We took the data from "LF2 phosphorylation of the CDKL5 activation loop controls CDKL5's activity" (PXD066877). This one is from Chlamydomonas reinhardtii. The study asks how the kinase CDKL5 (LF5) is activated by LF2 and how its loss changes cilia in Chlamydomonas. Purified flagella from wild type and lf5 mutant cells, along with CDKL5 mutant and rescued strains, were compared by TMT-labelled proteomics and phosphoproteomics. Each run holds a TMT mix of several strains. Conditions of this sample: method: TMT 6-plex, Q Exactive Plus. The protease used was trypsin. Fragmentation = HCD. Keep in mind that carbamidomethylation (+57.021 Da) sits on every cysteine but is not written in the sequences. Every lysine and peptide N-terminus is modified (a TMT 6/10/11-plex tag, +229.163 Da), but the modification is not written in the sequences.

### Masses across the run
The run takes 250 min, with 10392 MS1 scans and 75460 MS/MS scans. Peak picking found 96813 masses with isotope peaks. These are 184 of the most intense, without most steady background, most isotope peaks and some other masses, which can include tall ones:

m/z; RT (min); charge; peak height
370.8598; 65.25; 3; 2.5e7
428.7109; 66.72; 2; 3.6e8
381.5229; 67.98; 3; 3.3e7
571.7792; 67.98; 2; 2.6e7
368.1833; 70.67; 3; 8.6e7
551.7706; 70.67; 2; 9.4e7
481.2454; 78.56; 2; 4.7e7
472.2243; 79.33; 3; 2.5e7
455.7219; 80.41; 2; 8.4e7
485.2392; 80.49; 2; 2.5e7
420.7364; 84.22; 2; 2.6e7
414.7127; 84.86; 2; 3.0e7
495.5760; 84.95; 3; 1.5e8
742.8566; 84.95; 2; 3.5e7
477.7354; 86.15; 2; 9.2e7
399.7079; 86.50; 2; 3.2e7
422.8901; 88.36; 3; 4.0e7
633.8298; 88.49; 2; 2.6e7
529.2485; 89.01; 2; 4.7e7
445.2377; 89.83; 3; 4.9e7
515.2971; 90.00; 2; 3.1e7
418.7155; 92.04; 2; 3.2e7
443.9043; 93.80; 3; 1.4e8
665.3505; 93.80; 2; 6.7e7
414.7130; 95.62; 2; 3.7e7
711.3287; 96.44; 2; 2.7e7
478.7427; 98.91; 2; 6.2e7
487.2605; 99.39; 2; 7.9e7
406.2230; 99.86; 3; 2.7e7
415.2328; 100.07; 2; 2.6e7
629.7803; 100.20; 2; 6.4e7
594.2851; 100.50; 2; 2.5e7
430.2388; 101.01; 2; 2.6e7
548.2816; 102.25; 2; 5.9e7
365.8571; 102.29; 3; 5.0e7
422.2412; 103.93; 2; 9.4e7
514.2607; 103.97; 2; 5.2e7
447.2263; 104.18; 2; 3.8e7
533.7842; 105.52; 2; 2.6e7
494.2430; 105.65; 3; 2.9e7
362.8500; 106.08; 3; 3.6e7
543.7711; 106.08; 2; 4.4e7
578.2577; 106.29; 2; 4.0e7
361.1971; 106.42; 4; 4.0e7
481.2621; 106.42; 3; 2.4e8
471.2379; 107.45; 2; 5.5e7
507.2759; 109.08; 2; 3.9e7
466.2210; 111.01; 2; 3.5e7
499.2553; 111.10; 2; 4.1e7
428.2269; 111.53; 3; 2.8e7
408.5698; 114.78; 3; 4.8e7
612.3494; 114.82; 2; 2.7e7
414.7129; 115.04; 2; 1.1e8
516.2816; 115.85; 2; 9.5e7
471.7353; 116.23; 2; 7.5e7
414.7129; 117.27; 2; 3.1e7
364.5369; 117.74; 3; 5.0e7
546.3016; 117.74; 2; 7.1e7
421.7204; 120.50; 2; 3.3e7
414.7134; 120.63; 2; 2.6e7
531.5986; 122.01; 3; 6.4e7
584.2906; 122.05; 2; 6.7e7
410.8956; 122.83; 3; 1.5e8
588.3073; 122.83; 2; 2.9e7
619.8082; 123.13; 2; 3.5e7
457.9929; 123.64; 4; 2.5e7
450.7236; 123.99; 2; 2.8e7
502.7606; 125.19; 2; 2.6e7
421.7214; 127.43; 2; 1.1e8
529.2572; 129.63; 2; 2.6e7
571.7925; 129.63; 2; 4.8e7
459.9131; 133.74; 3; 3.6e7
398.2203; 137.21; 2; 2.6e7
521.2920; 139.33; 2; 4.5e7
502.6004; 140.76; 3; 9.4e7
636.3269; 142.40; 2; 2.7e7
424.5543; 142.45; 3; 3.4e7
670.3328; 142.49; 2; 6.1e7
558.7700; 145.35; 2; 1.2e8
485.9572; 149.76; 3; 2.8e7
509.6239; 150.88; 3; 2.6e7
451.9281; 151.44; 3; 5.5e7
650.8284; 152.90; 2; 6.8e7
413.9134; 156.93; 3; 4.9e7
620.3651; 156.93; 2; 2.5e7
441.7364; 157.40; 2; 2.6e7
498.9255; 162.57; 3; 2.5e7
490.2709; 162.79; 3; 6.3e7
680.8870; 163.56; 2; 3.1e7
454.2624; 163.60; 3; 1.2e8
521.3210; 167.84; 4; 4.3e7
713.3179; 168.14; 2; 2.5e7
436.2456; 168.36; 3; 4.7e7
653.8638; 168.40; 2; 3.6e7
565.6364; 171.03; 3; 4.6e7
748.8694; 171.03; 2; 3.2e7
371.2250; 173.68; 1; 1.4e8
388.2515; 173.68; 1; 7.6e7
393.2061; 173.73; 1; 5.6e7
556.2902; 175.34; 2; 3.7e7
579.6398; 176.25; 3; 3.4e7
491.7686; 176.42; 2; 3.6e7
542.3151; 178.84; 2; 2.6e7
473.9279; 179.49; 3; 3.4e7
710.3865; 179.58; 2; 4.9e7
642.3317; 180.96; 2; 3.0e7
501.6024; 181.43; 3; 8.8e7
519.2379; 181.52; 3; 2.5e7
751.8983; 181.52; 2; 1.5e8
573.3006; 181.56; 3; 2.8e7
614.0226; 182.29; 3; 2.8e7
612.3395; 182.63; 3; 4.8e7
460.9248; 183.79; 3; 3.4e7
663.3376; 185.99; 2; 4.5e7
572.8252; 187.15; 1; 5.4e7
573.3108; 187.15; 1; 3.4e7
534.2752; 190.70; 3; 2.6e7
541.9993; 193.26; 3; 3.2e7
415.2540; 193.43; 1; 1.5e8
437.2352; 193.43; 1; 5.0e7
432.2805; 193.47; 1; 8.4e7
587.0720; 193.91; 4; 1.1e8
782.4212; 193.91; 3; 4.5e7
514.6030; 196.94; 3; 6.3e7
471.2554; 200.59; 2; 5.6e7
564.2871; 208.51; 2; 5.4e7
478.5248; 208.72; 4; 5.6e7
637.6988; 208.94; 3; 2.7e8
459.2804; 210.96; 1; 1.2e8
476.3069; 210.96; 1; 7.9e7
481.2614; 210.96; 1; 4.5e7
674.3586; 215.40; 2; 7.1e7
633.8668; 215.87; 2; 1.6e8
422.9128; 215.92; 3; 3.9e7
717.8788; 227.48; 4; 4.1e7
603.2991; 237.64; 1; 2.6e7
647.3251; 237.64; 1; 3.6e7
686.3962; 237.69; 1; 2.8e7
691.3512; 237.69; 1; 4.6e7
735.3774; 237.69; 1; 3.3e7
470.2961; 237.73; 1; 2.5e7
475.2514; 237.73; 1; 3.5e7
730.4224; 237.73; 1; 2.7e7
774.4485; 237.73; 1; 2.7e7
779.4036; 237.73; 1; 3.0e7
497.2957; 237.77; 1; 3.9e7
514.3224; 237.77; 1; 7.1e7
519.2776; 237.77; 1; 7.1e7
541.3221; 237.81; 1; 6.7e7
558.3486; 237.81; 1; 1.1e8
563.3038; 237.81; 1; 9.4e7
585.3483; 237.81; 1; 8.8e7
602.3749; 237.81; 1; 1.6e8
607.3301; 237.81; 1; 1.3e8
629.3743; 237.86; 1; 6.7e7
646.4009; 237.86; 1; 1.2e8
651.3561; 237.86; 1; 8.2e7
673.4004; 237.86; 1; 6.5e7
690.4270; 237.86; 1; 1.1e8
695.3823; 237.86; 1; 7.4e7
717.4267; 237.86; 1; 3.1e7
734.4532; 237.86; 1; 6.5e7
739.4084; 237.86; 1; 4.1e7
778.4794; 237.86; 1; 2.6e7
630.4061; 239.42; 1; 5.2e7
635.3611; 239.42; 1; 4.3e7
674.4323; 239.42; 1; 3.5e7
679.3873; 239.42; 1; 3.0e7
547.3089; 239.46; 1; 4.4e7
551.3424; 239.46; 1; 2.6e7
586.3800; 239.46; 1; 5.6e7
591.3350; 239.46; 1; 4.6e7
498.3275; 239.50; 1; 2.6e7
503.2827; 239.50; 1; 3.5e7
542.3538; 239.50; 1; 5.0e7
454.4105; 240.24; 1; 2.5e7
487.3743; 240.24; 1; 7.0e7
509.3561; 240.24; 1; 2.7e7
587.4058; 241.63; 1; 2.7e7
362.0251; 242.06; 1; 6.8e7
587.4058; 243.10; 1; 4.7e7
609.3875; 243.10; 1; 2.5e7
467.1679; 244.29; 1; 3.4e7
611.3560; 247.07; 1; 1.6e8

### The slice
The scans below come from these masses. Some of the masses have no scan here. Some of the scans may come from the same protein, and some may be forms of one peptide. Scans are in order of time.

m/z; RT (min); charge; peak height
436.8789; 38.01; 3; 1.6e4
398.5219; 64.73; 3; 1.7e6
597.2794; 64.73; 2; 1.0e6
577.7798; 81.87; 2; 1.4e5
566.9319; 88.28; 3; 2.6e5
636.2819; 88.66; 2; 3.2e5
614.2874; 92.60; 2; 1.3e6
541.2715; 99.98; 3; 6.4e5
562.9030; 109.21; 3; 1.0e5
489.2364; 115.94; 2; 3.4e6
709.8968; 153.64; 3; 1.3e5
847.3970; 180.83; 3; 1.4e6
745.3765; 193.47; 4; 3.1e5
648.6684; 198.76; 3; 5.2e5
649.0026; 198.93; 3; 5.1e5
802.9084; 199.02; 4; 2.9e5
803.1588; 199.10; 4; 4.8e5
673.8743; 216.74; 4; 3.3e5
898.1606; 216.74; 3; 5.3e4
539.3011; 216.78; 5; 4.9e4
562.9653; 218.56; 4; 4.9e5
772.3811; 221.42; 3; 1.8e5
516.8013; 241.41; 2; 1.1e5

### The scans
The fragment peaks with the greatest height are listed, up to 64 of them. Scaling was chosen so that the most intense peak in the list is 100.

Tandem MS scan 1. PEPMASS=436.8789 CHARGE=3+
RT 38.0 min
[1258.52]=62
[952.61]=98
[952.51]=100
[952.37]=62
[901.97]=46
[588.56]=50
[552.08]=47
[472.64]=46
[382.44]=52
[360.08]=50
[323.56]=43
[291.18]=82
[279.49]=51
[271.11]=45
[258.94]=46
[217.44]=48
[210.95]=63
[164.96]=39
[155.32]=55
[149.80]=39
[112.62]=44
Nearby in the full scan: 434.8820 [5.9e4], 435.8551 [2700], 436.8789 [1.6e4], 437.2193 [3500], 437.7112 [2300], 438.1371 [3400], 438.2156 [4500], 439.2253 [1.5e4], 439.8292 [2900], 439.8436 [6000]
Hits: no confident match

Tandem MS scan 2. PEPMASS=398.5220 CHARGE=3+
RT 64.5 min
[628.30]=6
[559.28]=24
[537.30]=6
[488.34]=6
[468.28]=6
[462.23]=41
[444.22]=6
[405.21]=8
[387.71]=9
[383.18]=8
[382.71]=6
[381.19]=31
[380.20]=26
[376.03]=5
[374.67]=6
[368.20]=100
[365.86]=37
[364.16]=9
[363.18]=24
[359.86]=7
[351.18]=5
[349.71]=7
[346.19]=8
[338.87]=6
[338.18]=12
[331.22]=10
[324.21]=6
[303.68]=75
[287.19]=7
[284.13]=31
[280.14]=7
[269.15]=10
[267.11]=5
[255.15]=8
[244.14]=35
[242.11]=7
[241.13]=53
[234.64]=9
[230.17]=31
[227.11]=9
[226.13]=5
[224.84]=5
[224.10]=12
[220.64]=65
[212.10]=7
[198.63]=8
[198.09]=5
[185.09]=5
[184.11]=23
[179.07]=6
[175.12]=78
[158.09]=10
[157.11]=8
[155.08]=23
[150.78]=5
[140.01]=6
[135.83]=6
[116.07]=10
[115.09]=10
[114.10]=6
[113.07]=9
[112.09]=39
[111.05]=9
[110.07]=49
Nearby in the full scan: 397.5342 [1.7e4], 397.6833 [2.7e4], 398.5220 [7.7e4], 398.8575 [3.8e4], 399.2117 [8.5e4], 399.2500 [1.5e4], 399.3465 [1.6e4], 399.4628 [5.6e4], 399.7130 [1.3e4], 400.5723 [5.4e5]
Hits: {"THS(+79.97)PGTER": "almost certain, 99%"}
Source protein: non-specific serine/threonine protein kinase (CHLRE_02g107800v5, A0A2K3E2S1)
Interpreted peaks: y1 (175.12), y3 (405.21), y4 (462.23), y5 (559.28), y5++ (280.14), b1 (331.22), b2 (468.28), b2++ (234.64), y1-H2O (157.11), y1-NH3 (158.09), y4-H2O (444.22), y6-H3PO4 (628.30), y7-H3PO4++ (383.18), b3-H3PO4 (537.30), b3-H3PO4++ (269.15), b5-H3PO4++ (346.19), prec-H3PO4+++ (365.86), imm(H) (110.07), imm(R-NH3) (112.09), tag ion (230.17)

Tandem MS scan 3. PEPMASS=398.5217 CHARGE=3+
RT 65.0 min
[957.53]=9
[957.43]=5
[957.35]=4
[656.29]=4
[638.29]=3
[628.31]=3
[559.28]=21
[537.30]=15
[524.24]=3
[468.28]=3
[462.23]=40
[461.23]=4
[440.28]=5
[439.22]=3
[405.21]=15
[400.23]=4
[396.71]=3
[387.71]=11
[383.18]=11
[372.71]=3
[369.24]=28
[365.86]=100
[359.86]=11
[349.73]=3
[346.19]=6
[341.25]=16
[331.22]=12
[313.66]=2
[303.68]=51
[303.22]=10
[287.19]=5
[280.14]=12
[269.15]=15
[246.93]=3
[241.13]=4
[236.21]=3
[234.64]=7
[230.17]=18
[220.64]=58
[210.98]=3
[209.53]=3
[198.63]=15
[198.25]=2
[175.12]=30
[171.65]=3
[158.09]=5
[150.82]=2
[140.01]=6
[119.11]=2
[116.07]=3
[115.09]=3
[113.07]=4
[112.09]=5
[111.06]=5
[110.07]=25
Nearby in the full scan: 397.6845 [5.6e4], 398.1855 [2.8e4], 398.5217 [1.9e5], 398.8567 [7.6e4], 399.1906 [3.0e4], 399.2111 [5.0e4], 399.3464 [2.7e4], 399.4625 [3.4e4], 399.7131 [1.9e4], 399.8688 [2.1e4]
Same precursor as scan 2. Recurring here: that scan's b1, b2, b2++, y1, y3, y4, y5 and y5++.
Hits: {"THS(+79.97)PGTER": "almost certain, 99%"}
Source protein: non-specific serine/threonine protein kinase (CHLRE_02g107800v5, A0A2K3E2S1)
Interpreted peaks: y1 (175.12), y3 (405.21), y4 (462.23), y5 (559.28), y5++ (280.14), b1 (331.22), b2 (468.28), b2++ (234.64), y1-NH3 (158.09), y6-H3PO4 (628.31), y7-H3PO4++ (383.18), b3-H3PO4 (537.30), b3-H3PO4++ (269.15), b5-H3PO4++ (346.19), b6-H3PO4++ (396.71), b7-H3PO4++ (461.23), a1 (303.22), a2 (440.28), prec-H3PO4+++ (365.86), imm(H) (110.07), imm(R-NH3) (112.09), tag ion (230.17)

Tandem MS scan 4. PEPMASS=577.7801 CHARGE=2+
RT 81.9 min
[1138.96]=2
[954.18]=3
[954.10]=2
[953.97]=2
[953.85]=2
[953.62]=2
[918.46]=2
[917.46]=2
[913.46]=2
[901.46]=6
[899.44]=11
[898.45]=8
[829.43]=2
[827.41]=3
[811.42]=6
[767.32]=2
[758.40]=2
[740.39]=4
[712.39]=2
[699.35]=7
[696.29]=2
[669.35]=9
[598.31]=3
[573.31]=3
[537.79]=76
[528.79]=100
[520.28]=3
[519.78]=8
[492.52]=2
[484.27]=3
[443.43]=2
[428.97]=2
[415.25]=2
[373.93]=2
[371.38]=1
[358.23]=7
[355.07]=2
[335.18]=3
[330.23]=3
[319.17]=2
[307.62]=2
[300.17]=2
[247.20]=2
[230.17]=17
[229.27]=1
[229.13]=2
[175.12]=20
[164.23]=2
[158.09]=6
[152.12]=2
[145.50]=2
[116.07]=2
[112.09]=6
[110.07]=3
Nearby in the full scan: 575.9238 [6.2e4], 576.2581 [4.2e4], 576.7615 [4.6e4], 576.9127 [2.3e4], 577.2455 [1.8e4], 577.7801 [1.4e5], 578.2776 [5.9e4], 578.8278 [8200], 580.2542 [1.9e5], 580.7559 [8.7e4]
Hits: {"QGS(+79.97)GGAAAAR": "almost certain, 99%"}
Source protein: microtubule-severing ATPase (CHLRE_16g650151v5, A0A2K3CST1)
Interpreted peaks: y1 (175.12), y7 (573.31), b1 (358.23), b2 (415.25), b5 (696.29), b6 (767.32), y1-NH3 (158.09), y2-NH3 (229.13), y3-NH3 (300.17), y9-H3PO4 (699.35), b3-H3PO4 (484.27), b5-H3PO4 (598.31), b6-H3PO4 (669.35), b7-H3PO4 (740.39), b8-H3PO4 (811.42), a1 (330.23), prec-H3PO4++ (528.79), imm(R-NH3) (112.09), tag ion (230.17)

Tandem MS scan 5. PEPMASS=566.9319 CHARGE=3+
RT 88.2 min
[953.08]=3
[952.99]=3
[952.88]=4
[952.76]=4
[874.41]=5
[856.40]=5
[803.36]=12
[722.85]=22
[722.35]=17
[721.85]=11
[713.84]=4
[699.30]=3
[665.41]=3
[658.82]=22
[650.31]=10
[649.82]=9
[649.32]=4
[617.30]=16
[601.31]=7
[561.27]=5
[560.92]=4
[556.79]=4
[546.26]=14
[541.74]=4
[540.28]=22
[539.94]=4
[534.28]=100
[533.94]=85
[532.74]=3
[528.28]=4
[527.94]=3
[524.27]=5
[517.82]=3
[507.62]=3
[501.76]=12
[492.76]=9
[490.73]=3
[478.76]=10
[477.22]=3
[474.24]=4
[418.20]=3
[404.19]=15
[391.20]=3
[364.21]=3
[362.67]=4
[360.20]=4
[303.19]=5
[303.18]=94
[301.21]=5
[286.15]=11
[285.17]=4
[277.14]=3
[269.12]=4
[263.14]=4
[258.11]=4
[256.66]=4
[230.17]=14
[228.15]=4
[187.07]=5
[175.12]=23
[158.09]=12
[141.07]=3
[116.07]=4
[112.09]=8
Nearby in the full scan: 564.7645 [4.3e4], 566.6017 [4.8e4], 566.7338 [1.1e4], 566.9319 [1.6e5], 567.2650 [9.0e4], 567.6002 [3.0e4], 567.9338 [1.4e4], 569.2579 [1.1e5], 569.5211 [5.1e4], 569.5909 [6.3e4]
Hits: {"RS(+79.97)GGGTAGEAGADQR": "highly likely, 95%"}
Source protein: HECT-type E3 ubiquitin transferase (CHLRE_07g312900v5, A0A2K3DIG8)
Interpreted peaks: y1 (175.12), y2 (303.18), y3 (418.20), y5 (546.26), y6 (617.30), y8 (803.36), y9 (874.41), b2++ (277.14), b5++ (362.67), b8++ (477.22), b9++ (541.74), y1-NH3 (158.09), y2-NH3 (286.15), b2-H3PO4++ (228.15), b3-H3PO4++ (256.66), b4-H3PO4++ (285.17), b6-H3PO4++ (364.21), b6-H2O++ (404.19), b9-H3PO4++ (492.76), b9-H2O++ (532.74), b10-H3PO4++ (528.28), b11-H3PO4++ (556.79), b13-H3PO4++ (649.82), b14-H3PO4++ (713.84), prec-H3PO4+++ (534.28), prec-H2O+++ (560.92), internal GE (187.07), internal AGE (258.11), imm(R-NH3) (112.09), tag ion (230.17)

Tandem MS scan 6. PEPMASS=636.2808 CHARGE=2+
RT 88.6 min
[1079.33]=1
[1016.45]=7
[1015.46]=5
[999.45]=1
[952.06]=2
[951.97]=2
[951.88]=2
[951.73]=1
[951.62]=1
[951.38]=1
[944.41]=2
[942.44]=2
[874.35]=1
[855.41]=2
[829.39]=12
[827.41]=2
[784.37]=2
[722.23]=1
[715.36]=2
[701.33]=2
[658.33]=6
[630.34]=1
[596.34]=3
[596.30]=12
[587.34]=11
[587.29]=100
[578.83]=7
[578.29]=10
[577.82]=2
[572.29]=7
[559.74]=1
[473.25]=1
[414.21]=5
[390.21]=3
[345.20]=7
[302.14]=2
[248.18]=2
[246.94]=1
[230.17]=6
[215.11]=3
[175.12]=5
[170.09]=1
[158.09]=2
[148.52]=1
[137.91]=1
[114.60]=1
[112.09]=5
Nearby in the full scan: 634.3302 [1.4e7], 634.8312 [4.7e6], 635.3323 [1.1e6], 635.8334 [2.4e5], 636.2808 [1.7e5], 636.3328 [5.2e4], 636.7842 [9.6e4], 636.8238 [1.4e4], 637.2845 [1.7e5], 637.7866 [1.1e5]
Hits: {"DGAGGAGS(+79.97)ASGR": "almost certain, 99%"}
Source protein: non-specific serine/threonine protein kinase (CHLRE_02g107800v5, A0A2K3E2S1)
Interpreted peaks: y1 (175.12), y4 (390.21), b1 (345.20), b3 (473.25), b5 (587.29), b6 (658.33), b7 (715.36), y1-NH3 (158.09), y2-NH3 (215.11), y3-NH3 (302.14), y9-H3PO4 (701.33), y11-H3PO4 (829.39), b8-H3PO4 (784.37), b9-H3PO4 (855.41), b10-H3PO4 (942.44), a6 (630.34), imm(R-NH3) (112.09), tag ion (230.17)

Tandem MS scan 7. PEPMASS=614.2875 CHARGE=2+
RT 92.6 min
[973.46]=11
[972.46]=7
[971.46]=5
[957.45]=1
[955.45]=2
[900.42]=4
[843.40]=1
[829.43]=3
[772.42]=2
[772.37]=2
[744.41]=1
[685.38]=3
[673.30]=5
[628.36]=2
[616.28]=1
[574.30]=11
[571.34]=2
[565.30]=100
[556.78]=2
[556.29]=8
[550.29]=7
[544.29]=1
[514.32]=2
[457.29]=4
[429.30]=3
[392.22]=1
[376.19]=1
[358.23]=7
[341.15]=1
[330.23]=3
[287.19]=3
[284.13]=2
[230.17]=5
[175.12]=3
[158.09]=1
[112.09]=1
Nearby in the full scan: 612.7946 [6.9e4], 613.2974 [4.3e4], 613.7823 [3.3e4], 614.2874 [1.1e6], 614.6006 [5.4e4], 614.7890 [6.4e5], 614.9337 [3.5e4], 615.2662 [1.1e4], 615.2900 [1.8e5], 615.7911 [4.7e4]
Hits: {"GAVGGGGSGGS(+79.97)R": "more likely than not, 80%", "GAVGGGGS(+79.97)GGSR": "less likely, 20%"}
Source protein: non-specific serine/threonine protein kinase (CHLRE_02g107800v5, A0A2K3E2S1)
Interpreted peaks, assuming the first: y1 (175.12), b1 (287.19), b2 (358.23), b3 (457.29), b4 (514.32), b5 (571.34), b6 (628.36), b7 (685.38), b8 (772.42), b9 (829.43), y1-NH3 (158.09), y8-H3PO4 (616.28), y9-H3PO4 (673.30), y10-H3PO4 (772.37), y11-H3PO4 (843.40), a2 (330.23), a3 (429.30), a8 (744.41), prec-H3PO4++ (565.30), imm(R-NH3) (112.09), tag ion (230.17)

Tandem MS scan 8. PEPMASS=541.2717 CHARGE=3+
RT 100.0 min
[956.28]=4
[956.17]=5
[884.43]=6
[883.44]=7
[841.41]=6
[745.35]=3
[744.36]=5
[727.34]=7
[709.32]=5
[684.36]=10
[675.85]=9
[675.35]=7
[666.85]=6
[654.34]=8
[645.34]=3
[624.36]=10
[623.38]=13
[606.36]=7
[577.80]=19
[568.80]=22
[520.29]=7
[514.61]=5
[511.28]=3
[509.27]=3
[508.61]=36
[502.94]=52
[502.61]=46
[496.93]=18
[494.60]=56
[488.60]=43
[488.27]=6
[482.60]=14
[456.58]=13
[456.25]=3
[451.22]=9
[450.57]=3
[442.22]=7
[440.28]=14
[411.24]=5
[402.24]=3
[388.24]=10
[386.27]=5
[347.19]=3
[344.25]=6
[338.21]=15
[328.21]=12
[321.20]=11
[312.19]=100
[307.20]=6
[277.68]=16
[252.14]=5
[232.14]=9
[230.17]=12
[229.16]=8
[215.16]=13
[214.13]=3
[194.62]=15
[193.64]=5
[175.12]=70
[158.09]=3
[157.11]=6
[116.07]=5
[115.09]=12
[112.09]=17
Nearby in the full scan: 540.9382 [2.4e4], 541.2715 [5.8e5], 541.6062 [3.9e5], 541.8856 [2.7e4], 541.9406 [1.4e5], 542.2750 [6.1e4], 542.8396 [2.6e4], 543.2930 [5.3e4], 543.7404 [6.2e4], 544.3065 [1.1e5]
Hits: {"RAPS(+79.97)PTAEDGRR": "highly likely, 85%", "RAPSPT(+79.97)AEDGRR": "less likely, 10%"}
Source protein: HECT-type E3 ubiquitin transferase (CHLRE_07g312900v5, A0A2K3DIG8)
Interpreted peaks, assuming the first: y1 (175.12), y3 (388.24), y3++ (194.62), y4++ (252.14), y8++ (451.22), b1 (386.27), b1++ (193.64), b2++ (229.16), b3++ (277.68), y1-H2O (157.11), y1-NH3 (158.09), y8-H2O (883.44), y8-H2O++ (442.22), b2-NH3 (440.28), b4-H3PO4 (623.38), b4-H3PO4++ (312.19), b6-H3PO4++ (411.24), b8-H3PO4++ (511.28), b9-H3PO4++ (568.80), b11-H3PO4++ (675.35), prec-H3PO4+++ (508.61), internal GR (214.13), imm(R-NH3) (112.09), tag ion (230.17), b11-H3PO4++ isotope (675.85)

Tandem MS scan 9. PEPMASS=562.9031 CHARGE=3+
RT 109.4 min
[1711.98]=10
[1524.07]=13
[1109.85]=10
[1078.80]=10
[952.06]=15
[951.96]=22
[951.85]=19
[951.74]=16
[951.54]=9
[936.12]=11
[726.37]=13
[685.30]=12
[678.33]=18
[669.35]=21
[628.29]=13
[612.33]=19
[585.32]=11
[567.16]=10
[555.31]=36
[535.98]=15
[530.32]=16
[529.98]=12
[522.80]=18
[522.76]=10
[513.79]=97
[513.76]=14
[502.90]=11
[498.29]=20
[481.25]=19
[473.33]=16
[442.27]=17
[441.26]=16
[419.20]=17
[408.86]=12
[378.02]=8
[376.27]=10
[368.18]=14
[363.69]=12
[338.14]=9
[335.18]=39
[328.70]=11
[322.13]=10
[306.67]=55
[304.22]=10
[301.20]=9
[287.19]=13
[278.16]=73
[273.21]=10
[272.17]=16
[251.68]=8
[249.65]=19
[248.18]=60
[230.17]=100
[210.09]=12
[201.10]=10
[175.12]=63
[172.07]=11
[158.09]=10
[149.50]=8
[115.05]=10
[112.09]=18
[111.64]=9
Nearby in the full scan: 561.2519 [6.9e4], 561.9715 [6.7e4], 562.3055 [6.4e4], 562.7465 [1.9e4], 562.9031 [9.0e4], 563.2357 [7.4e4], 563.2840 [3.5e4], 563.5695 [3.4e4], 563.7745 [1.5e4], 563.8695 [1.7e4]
Hits: {"GPGGGGGGGGGM(+15.99)S(+79.97)GPM(+15.99)R": "almost certain, 99%"}
Source protein: Dynein regulatory complex protein 1 (DRC1, P0DL09)
Interpreted peaks: y1 (175.12), y3 (419.20), b1 (287.19), b3 (441.26), b4 (498.29), b5 (555.31), b6 (612.33), b7 (669.35), b8 (726.37), y1-NH3 (158.09), imm(R-NH3) (112.09), tag ion (230.17)

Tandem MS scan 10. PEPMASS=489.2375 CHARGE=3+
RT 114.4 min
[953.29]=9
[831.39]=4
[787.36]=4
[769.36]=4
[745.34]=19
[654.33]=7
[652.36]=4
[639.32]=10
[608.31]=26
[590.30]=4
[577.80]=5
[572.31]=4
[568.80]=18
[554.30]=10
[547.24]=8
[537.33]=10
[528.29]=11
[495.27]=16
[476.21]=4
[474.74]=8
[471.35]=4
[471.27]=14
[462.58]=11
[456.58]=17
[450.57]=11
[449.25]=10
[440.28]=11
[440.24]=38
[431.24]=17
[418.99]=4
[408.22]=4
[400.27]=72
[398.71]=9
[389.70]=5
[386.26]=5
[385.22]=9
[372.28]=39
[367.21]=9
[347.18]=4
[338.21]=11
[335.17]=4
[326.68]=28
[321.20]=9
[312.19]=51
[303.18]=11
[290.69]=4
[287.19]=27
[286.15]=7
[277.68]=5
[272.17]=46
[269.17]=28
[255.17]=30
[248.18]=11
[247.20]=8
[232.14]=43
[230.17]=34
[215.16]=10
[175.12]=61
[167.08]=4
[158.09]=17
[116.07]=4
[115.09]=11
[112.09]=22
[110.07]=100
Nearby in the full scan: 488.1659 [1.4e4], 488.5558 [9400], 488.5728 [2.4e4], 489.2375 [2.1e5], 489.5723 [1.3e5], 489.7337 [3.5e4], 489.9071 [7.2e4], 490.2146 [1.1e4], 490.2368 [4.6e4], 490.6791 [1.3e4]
Compared with scan 8, the neutral mass is about 156.10 Da lighter. Recurring here: that scan's b3++ and y1. Moved by the same mass: that scan's y3 to 232.14 (y2 here).
Hits: {"RAPS(+79.97)PTAEDGR": "more likely than not, 75%"}
Source protein: HECT-type E3 ubiquitin transferase (CHLRE_07g312900v5, A0A2K3DIG8), if the peptide is right
Interpreted peaks: y1 (175.12), y2 (232.14), y4 (476.21), y5 (547.24), y7 (745.34), b3++ (277.68), y1-NH3 (158.09), b2-NH3 (440.28), b3-NH3 (537.33), b3-NH3++ (269.17), b4-H3PO4++ (312.19), b9-H3PO4++ (568.80), prec-H3PO4+++ (456.58), imm(R-NH3) (112.09), tag ion (230.17)

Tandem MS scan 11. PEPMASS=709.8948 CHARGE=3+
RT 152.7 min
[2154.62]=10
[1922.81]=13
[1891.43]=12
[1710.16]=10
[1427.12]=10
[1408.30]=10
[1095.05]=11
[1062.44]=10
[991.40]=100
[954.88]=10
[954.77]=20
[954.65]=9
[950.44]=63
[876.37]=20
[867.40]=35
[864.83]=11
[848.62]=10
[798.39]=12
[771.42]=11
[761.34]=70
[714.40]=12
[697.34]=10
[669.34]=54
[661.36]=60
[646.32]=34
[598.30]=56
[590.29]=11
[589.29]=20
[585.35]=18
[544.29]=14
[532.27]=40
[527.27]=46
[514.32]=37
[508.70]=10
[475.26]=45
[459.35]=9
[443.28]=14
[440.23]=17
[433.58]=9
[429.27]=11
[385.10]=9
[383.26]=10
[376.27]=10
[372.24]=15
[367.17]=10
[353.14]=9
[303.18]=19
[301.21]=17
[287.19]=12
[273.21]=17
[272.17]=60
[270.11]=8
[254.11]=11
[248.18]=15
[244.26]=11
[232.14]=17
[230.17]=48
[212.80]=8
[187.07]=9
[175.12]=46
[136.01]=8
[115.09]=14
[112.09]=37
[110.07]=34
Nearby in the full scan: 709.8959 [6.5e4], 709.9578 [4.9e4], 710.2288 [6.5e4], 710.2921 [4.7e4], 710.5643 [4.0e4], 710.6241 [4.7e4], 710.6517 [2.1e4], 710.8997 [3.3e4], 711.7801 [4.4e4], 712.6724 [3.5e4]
Hits: no confident match

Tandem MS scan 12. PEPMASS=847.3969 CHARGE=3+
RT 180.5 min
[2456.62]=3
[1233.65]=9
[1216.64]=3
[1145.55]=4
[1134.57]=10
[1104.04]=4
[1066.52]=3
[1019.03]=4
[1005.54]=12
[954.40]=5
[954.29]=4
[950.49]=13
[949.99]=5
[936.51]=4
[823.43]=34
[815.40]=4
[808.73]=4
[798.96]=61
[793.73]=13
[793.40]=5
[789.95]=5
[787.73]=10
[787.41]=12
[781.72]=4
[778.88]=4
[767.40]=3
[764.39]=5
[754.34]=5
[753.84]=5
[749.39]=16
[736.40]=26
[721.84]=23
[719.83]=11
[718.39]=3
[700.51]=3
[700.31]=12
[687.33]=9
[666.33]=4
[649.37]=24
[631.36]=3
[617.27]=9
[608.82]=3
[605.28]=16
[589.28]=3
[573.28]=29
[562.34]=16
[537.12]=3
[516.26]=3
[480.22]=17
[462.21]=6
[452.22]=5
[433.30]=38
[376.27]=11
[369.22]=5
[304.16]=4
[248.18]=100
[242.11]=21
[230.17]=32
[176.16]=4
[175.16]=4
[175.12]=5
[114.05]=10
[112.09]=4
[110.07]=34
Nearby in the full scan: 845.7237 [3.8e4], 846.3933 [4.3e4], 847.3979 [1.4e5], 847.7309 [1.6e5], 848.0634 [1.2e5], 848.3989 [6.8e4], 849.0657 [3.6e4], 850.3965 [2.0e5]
Hits: no peptide assigned

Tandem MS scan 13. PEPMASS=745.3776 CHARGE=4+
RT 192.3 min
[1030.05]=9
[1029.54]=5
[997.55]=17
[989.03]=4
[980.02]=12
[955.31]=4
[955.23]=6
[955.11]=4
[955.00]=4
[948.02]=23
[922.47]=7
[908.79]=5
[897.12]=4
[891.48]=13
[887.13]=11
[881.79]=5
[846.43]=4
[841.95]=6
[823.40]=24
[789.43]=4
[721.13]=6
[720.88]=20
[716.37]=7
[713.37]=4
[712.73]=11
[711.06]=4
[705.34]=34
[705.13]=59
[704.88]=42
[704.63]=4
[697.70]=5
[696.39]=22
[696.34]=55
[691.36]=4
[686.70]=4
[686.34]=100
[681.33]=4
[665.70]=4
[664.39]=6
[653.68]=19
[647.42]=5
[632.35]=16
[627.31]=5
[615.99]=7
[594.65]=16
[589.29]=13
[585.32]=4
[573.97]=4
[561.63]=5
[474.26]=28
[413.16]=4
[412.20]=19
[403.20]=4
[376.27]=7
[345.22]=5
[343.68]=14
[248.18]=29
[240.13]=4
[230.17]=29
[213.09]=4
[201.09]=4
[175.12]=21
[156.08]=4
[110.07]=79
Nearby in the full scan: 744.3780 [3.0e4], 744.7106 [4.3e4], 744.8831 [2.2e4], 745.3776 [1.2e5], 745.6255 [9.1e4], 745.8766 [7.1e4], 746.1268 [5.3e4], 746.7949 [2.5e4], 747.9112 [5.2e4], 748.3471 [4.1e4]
Hits: {"GM(+15.99)AEEKS(+79.97)DRGGTAVLVHPDEAVR": "about even, 60%", "GM(+15.99)AEEKSDRGGT(+79.97)AVLVHPDEAVR": "less likely, 25%"}
Source protein: Dynein regulatory complex protein 1 (DRC1, P0DL09)
Interpreted peaks, assuming the first: y1 (175.12), y3 (345.22), y4 (474.26), y5 (589.29), y6 (686.34), y6++ (343.68), y7 (823.40), y7++ (412.20), y8 (922.47), y7-H2O++ (403.20), b15-H3PO4++ (980.02), b16-H3PO4++ (1029.54), prec-H3PO4++++ (720.88), internal PDEA (413.16), imm(H) (110.07), tag ion (230.17), prec-H3PO4++++ isotope (721.13), b16-H3PO4++ isotope (1030.05)

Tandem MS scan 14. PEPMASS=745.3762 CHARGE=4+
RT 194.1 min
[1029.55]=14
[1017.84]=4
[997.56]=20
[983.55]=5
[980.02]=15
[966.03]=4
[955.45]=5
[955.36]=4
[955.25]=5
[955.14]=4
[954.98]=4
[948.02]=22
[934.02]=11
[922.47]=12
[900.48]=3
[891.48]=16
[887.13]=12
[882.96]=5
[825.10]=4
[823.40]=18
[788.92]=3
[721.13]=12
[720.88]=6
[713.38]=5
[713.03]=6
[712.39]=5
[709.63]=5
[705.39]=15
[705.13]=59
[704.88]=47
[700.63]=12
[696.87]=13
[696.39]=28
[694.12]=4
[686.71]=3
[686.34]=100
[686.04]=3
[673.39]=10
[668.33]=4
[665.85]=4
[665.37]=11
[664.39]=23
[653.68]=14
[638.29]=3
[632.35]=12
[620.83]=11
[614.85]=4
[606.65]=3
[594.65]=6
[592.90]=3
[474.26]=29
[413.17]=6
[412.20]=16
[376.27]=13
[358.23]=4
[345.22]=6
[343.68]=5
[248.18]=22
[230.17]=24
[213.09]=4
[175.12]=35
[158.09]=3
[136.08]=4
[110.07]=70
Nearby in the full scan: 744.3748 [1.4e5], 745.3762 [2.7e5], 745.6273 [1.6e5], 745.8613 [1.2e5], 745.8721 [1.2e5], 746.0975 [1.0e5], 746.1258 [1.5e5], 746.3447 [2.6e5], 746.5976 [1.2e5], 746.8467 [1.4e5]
Hits: {"GM(+15.99)AEEKS(+79.97)DRGGTAVLVHPDEAVR": "more likely than not, 70%", "GM(+15.99)AEEKSDRGGT(+79.97)AVLVHPDEAVR": "less likely, 20%"}
Source protein: Dynein regulatory complex protein 1 (DRC1, P0DL09)
Interpreted peaks, assuming the first: y1 (175.12), y3 (345.22), y4 (474.26), y6 (686.34), y6++ (343.68), y7 (823.40), y7++ (412.20), y8 (922.47), y15++ (788.92), y1-NH3 (158.09), y6-H2O (668.33), b15-H3PO4++ (980.02), b16-H3PO4++ (1029.55), prec-H3PO4++++ (720.88), internal PDEA (413.17), imm(H) (110.07), tag ion (230.17), prec-H3PO4++++ isotope (721.13)

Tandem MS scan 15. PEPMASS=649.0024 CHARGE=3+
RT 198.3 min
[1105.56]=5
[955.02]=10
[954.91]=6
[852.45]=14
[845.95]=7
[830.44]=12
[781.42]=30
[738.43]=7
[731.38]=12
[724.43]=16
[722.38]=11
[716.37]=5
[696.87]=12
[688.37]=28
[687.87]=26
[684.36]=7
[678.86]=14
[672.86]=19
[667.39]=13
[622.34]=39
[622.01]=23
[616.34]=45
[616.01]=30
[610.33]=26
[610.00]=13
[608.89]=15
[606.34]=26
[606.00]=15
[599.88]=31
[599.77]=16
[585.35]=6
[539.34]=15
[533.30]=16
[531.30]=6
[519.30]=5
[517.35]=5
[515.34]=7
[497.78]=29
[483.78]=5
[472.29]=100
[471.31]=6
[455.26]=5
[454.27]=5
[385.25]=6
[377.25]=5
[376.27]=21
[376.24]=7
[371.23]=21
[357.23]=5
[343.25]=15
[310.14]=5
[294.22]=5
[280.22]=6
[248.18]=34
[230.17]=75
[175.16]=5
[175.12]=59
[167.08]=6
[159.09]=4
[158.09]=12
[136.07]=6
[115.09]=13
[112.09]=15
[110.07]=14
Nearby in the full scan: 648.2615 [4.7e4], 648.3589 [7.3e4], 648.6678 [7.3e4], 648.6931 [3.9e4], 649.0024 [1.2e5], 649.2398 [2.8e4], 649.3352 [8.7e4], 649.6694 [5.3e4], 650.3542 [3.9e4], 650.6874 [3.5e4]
Hits: {"LQGGRPSS(+79.97)APPDSPIR via the M+1 peak": "highly likely, 85%", "LQGGRPS(+79.97)SAPPDSPIR via the M+1 peak": "less likely, 15%"}
Source protein: non-specific serine/threonine protein kinase (CHLRE_02g107800v5, A0A2K3E2S1)
Interpreted peaks, assuming the first: y1 (175.12), y3 (385.25), y4 (472.29), y6 (684.36), y7 (781.42), y8 (852.45), b1 (343.25), b2 (471.31), b4 (585.35), b5++ (371.23), y1-NH3 (158.09), y4-H2O (454.27), y4-NH3 (455.26), y11-H3PO4 (1105.56), b5-NH3 (724.43), b8-H3PO4++ (497.78), b9-H3PO4++ (533.30), b12-H3PO4++ (687.87), b13-H3PO4++ (731.38), prec-H3PO4+++ (616.01), internal PPD (310.14), imm(R-NH3) (112.09), tag ion (230.17), prec-H3PO4+++ isotope (616.34), b12-H3PO4++ isotope (688.37)

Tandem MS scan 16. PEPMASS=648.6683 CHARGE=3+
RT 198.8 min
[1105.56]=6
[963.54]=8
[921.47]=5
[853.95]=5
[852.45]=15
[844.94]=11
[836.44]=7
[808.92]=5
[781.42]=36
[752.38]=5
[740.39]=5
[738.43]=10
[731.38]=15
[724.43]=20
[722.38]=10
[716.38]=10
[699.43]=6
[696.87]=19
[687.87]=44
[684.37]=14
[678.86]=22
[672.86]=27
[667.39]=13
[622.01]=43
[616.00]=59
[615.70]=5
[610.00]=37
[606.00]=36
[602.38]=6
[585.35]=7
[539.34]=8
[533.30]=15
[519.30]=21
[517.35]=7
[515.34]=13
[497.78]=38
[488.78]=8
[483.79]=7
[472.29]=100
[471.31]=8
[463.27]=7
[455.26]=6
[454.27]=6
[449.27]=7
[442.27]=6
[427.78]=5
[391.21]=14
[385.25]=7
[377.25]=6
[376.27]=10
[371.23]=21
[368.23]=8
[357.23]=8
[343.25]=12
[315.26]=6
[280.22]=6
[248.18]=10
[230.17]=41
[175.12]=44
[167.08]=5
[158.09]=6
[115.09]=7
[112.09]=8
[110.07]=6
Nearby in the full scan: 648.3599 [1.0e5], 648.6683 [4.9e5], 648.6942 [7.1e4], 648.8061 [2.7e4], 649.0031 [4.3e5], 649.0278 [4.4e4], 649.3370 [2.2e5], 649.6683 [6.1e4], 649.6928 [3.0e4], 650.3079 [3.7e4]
Hits: {"LQGGRPSS(+79.97)APPDSPIR": "almost certain, 98%"}
Source protein: non-specific serine/threonine protein kinase (CHLRE_02g107800v5, A0A2K3E2S1)
Interpreted peaks: y1 (175.12), y3 (385.25), y4 (472.29), y6 (684.37), y7 (781.42), y7++ (391.21), y8 (852.45), b1 (343.25), b2 (471.31), b4 (585.35), b5++ (371.23), b7++ (463.27), y1-NH3 (158.09), y3-NH3 (368.23), y4-H2O (454.27), y4-NH3 (455.26), y9-H3PO4 (921.47), y11-H3PO4 (1105.56), y15-H3PO4++ (752.38), b5-NH3 (724.43), b8-H3PO4++ (497.78), b9-H3PO4++ (533.30), b12-H3PO4++ (687.87), b13-H3PO4++ (731.38), b15-H3PO4++ (836.44), a1 (315.26), prec-H3PO4+++ (616.00), imm(R-NH3) (112.09), tag ion (230.17)

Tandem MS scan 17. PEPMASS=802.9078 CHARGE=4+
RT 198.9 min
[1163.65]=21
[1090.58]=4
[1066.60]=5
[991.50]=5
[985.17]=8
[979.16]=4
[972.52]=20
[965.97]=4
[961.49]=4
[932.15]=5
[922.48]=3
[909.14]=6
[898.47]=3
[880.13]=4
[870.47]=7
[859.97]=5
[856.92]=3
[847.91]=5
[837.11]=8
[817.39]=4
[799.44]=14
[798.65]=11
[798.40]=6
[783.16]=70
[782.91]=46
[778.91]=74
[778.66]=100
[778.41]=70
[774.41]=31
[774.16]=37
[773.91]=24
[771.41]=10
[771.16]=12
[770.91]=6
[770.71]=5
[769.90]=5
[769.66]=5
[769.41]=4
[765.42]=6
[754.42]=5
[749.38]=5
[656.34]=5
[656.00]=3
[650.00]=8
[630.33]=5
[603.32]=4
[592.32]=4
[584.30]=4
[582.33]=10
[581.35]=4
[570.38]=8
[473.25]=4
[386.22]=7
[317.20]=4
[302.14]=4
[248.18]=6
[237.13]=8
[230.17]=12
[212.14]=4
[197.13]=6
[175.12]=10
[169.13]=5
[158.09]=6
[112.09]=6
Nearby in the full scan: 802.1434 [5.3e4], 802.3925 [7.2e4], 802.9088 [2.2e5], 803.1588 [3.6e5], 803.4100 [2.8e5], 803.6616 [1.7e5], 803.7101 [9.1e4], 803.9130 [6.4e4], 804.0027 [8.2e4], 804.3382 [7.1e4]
Hits: {"SS(+79.97)SEGTGPPRPQSSGAPRPPVAPVAGGVGSR": "about even, 50%", "SSS(+79.97)EGTGPPRPQSSGAPRPPVAPVAGGVGSR": "less likely, 25%", "SSSEGT(+79.97)GPPRPQSSGAPRPPVAPVAGGVGSR": "less likely, 10%"}
Source protein: non-specific serine/threonine protein kinase (CHLRE_02g107800v5, A0A2K3E2S1)
Interpreted peaks, assuming the first: y1 (175.12), y7 (603.32), y9 (799.44), y10 (870.47), y12 (1066.60), y13 (1163.65), y13++ (582.33), y19++ (859.97), y21++ (972.52), y24+++ (765.42), y27+++ (837.11), y28+++ (880.13), y29+++ (909.14), b1 (317.20), y1-NH3 (158.09), y3-NH3 (302.14), y23-NH3++ (1090.58), b2-H3PO4 (386.22), b3-H3PO4 (473.25), b7-H3PO4 (817.39), b10-H3PO4++ (584.30), b16-H3PO4++ (847.91), prec-H3PO4++++ (778.41), prec-H2O++++ (798.40), prec-NH3++++ (798.65), imm(R-NH3) (112.09), tag ion (230.17), prec-H3PO4++++ isotope (778.66), prec-H3PO4++++ 2nd isotope (778.91)

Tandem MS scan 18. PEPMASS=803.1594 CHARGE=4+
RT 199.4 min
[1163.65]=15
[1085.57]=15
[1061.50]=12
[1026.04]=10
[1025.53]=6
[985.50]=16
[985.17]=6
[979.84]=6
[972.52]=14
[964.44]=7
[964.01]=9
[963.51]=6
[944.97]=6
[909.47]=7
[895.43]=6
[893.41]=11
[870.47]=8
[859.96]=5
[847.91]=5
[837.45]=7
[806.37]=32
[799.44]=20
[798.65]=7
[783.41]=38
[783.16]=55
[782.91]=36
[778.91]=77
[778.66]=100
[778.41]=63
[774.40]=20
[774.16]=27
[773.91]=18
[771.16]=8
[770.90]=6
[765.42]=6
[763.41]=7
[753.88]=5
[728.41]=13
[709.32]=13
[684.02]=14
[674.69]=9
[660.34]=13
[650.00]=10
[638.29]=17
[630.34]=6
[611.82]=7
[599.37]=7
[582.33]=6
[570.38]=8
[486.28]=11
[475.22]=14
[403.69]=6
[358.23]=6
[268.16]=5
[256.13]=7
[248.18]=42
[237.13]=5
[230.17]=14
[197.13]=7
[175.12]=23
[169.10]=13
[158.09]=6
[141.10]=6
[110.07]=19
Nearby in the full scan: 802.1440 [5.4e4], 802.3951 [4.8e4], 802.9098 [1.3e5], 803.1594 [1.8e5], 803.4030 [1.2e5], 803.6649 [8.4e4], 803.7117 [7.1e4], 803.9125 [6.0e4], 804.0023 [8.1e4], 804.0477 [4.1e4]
Hits: {"SS(+79.97)SEGTGPPRPQSSGAPRPPVAPVAGGVGSR via the M+1 peak": "less likely, 25%", "S(+79.97)SSEGTGPPRPQSSGAPRPPVAPVAGGVGSR via the M+1 peak": "less likely, 25%", "SSS(+79.97)EGTGPPRPQSSGAPRPPVAPVAGGVGSR via the M+1 peak": "less likely, 25%"}
Source protein: non-specific serine/threonine protein kinase (CHLRE_02g107800v5, A0A2K3E2S1), if the peptide is right
Interpreted peaks, assuming the first: y1 (175.12), y9 (799.44), y10 (870.47), y13 (1163.65), y13++ (582.33), y19++ (859.96), y21++ (972.52), y24+++ (765.42), y28++++ (660.34), y1-NH3 (158.09), y21-H2O++ (963.51), y21-NH3++ (964.01), b16-H3PO4++ (847.91), prec-H3PO4++++ (778.41), prec-NH3++++ (798.65), tag ion (230.17), prec-H3PO4++++ isotope (778.66), prec-H3PO4++++ 2nd isotope (778.91)

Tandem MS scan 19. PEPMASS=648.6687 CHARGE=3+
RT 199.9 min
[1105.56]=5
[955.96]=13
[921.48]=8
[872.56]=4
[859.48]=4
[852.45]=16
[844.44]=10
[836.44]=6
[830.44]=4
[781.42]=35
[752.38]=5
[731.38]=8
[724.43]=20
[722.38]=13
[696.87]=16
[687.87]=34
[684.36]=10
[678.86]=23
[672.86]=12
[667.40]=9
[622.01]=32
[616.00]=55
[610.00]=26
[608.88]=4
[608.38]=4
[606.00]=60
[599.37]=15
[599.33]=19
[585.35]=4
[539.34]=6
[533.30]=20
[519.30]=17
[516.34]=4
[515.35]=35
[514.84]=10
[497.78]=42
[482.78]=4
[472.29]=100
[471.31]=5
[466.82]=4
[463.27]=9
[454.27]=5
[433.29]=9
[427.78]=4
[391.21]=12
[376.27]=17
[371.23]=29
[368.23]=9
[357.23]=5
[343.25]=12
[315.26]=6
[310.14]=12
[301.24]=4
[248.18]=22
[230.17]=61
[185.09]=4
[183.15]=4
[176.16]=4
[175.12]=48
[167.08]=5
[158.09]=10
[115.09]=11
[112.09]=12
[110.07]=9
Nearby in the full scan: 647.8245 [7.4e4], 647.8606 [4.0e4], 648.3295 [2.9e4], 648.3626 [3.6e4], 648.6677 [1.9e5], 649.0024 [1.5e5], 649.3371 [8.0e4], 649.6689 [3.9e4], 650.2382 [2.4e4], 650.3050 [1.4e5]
The same precursor as scan 16. Shared peaks include scan 16's b5++, b7++, y1, y4, y6, y7, y7++ and y8.
Hits: {"LQGGRPSS(+79.97)APPDSPIR": "highly likely, 95%"}
Source protein: non-specific serine/threonine protein kinase (CHLRE_02g107800v5, A0A2K3E2S1)
Interpreted peaks: y1 (175.12), y4 (472.29), y6 (684.36), y7 (781.42), y7++ (391.21), y8 (852.45), b1 (343.25), b2 (471.31), b4 (585.35), b5++ (371.23), b7++ (463.27), y1-NH3 (158.09), y3-NH3 (368.23), y9-H3PO4 (921.48), y11-H3PO4 (1105.56), y15-H3PO4++ (752.38), b5-NH3 (724.43), b8-H3PO4++ (497.78), b9-H3PO4++ (533.30), b12-H3PO4++ (687.87), b13-H3PO4++ (731.38), a1 (315.26), prec-H3PO4+++ (616.00), internal PS-H2O (167.08), internal PS (185.09), internal PPD (310.14), imm(R-NH3) (112.09), tag ion (230.17)

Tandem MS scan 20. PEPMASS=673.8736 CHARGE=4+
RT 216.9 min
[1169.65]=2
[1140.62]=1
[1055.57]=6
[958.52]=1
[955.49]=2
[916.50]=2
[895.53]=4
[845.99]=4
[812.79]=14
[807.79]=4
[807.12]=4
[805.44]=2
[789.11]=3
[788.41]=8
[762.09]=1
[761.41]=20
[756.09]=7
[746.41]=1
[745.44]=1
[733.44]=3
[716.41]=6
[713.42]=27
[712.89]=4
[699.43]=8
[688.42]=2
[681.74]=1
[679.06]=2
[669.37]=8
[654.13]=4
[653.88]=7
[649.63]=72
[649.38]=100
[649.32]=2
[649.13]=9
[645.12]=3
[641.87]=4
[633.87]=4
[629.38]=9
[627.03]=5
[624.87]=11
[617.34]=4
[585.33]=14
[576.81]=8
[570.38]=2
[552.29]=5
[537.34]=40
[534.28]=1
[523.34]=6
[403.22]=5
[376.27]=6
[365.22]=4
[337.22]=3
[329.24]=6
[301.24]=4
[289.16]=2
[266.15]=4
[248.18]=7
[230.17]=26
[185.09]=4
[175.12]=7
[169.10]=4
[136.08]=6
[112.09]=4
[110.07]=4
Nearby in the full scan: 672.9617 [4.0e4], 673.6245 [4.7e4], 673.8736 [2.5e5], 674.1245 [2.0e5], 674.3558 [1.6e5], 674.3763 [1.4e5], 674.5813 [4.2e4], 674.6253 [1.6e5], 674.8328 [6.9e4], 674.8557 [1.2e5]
Hits: {"VSGSGVKPSPAPPAVPRPPS(+79.97)GGR": "almost certain, 99%"}
Source protein: non-specific serine/threonine protein kinase (CHLRE_02g107800v5, A0A2K3E2S1)
Interpreted peaks: y1 (175.12), y3 (289.16), b1 (329.24), b5 (617.34), b6 (716.41), b7++ (537.34), b9++ (629.38), b11++ (713.42), b14++ (845.99), b15++ (895.53), b17+++ (681.74), y6-H3PO4 (552.29), y8-H3PO4 (805.44), y8-H3PO4++ (403.22), y12-H3PO4 (1169.65), y12-H3PO4++ (585.33), y15-H3PO4++ (712.89), y16-H3PO4++ (761.41), a1 (301.24), a6 (688.42), prec-H3PO4++++ (649.38), prec-H2O++++ (669.37), internal PA (169.10), internal PS (185.09), internal PAP (266.15), internal PPAV (365.22), imm(R-NH3) (112.09), tag ion (230.17), prec-H3PO4++++ isotope (649.63)

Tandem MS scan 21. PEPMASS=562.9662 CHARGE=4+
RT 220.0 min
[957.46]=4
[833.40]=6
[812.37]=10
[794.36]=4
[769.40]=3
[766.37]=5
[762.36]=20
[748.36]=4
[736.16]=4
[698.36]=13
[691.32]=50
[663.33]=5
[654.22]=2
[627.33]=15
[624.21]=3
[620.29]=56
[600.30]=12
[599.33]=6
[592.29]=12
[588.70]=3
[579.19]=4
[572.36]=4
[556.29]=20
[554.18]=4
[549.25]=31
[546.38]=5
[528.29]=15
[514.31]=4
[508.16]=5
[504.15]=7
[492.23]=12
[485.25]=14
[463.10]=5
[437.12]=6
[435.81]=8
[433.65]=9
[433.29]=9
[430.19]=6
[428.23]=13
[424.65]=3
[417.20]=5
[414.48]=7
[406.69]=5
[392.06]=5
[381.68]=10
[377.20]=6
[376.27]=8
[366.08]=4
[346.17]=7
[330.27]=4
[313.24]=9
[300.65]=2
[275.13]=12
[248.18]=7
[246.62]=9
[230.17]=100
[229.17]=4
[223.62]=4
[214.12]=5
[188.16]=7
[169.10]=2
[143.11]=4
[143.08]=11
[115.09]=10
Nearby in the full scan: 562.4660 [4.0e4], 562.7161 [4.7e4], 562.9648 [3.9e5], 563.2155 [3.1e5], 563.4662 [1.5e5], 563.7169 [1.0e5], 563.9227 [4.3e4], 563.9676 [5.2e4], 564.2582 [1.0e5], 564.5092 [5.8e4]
Hits: no confident match

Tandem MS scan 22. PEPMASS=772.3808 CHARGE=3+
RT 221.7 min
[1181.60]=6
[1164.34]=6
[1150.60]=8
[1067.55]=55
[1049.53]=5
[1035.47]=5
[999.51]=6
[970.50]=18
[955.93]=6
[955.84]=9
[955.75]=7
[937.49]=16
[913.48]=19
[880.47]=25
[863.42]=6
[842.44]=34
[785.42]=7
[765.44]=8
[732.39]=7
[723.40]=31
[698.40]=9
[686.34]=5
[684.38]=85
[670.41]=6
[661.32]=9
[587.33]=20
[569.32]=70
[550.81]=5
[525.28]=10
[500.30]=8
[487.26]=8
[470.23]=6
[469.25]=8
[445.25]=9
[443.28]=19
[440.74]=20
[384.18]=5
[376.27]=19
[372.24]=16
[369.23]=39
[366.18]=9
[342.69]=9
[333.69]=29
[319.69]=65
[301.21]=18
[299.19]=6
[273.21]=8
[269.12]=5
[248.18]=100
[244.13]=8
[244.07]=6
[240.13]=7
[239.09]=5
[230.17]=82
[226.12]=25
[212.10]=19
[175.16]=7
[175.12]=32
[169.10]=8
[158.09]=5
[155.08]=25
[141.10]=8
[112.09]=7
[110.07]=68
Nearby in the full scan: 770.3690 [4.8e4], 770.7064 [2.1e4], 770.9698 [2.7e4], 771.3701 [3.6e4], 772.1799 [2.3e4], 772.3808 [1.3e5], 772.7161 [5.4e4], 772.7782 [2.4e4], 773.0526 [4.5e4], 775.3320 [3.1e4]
Hits: {"AAAGS(+79.97)PVN(+0.98)GVNPGAGTPAAAAAGR": "highly likely, 90%"}
Source protein: non-specific serine/threonine protein kinase (CHLRE_02g107800v5, A0A2K3E2S1)
Interpreted peaks: y1 (175.12), y5 (445.25), y7 (587.33), y8 (684.38), y8++ (342.69), y9 (785.42), y10 (842.44), y11 (913.48), y12 (970.50), y13 (1067.55), y14 (1181.60), b1 (301.21), b2 (372.24), b3 (443.28), b4 (500.30), b7 (863.42), b9 (1035.47), y1-NH3 (158.09), y13-H2O++ (525.28), b5-H3PO4 (569.32), b7-H3PO4 (765.44), b8-H3PO4 (880.47), b9-H3PO4 (937.49), b11-H3PO4 (1150.60), a1 (273.21), internal PA-CO (141.10), internal PG (155.08), internal PA (169.10), internal NP (212.10), internal PGA (226.12), internal PAA (240.13), internal NPG (269.12), internal PGAGT (384.18), imm(R-NH3) (112.09), tag ion (230.17)

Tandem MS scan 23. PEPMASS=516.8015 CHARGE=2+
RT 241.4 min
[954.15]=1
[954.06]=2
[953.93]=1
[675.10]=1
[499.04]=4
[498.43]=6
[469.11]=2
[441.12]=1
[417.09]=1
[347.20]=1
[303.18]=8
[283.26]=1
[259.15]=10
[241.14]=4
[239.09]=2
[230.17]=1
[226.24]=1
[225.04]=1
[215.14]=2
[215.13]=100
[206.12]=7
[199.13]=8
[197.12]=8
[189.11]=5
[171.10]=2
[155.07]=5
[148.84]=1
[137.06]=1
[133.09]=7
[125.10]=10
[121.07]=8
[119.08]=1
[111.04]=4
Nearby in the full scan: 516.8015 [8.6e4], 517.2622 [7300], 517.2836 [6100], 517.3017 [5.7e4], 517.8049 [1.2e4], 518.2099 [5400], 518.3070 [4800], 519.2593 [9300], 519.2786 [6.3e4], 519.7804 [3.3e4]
Hits: none found

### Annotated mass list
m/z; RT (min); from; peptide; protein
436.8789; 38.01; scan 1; unlabelled; -
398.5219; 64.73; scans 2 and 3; THS(+79.97)PGTER; non-specific serine/threonine protein kinase (A0A2K3E2S1)
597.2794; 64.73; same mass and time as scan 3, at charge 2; THS(+79.97)PGTER; non-specific serine/threonine protein kinase (A0A2K3E2S1)
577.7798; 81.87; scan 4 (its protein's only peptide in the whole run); QGS(+79.97)GGAAAAR; microtubule-severing ATPase (A0A2K3CST1) (rests on one peptide)
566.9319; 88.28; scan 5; RS(+79.97)GGGTAGEAGADQR; HECT-type E3 ubiquitin transferase (A0A2K3DIG8)
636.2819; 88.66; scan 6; DGAGGAGS(+79.97)ASGR; non-specific serine/threonine protein kinase (A0A2K3E2S1)
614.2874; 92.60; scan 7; GAVGGGGSGGS(+79.97)R (site uncertain); non-specific serine/threonine protein kinase (A0A2K3E2S1)
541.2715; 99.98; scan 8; RAPS(+79.97)PTAEDGRR (site uncertain); HECT-type E3 ubiquitin transferase (A0A2K3DIG8)
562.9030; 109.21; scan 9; GPGGGGGGGGGM(+15.99)S(+79.97)GPM(+15.99)R; DRC1
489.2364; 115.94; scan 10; RAPS(+79.97)PTAEDGR (uncertain); HECT-type E3 ubiquitin transferase (A0A2K3DIG8), if the peptide is right
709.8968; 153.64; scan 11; unlabelled; -
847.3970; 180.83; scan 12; unlabelled; -
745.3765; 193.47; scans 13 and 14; GM(+15.99)AEEKS(+79.97)DRGGTAVLVHPDEAVR (site uncertain); DRC1
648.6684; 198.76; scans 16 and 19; LQGGRPSS(+79.97)APPDSPIR; non-specific serine/threonine protein kinase (A0A2K3E2S1)
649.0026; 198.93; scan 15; LQGGRPSS(+79.97)APPDSPIR via the M+1 peak (site uncertain); non-specific serine/threonine protein kinase (A0A2K3E2S1)
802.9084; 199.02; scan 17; SS(+79.97)SEGTGPPRPQSSGAPRPPVAPVAGGVGSR (site uncertain); non-specific serine/threonine protein kinase (A0A2K3E2S1)
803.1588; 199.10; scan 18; SS(+79.97)SEGTGPPRPQSSGAPRPPVAPVAGGVGSR via the M+1 peak (only a guess); non-specific serine/threonine protein kinase (A0A2K3E2S1), if the peptide is right
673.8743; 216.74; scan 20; VSGSGVKPSPAPPAVPRPPS(+79.97)GGR; non-specific serine/threonine protein kinase (A0A2K3E2S1)
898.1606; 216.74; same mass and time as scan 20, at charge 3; VSGSGVKPSPAPPAVPRPPS(+79.97)GGR; non-specific serine/threonine protein kinase (A0A2K3E2S1)
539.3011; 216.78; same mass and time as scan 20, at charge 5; VSGSGVKPSPAPPAVPRPPS(+79.97)GGR; non-specific serine/threonine protein kinase (A0A2K3E2S1)
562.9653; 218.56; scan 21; unlabelled; -
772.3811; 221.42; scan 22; AAAGS(+79.97)PVN(+0.98)GVNPGAGTPAAAAAGR; non-specific serine/threonine protein kinase (A0A2K3E2S1)
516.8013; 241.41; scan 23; unlabelled; -

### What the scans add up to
- Scans 2, 3, 6, 7, 15, 16, 17, 19, 20 and 22: 7 peptides of non-specific serine/threonine protein kinase (CHLRE_02g107800v5, A0A2K3E2S1). These scans cover residues 382-405, 454-465, 488-503, 632-643, 768-798, 816-838 and 841-848 of its 870 residues. Scan 18 may belong here too.
- Scans 5 and 8: 2 peptides of HECT-type E3 ubiquitin transferase (CHLRE_07g312900v5, A0A2K3DIG8). These scans cover residues 703-714 and 1121-1135 of its 2109 residues. Scan 10 may belong here too.
- Scans 9, 13 and 14: 2 peptides of Dynein regulatory complex protein 1 (DRC1, P0DL09). These scans cover residues 555-577 and 593-609 of its 698 residues.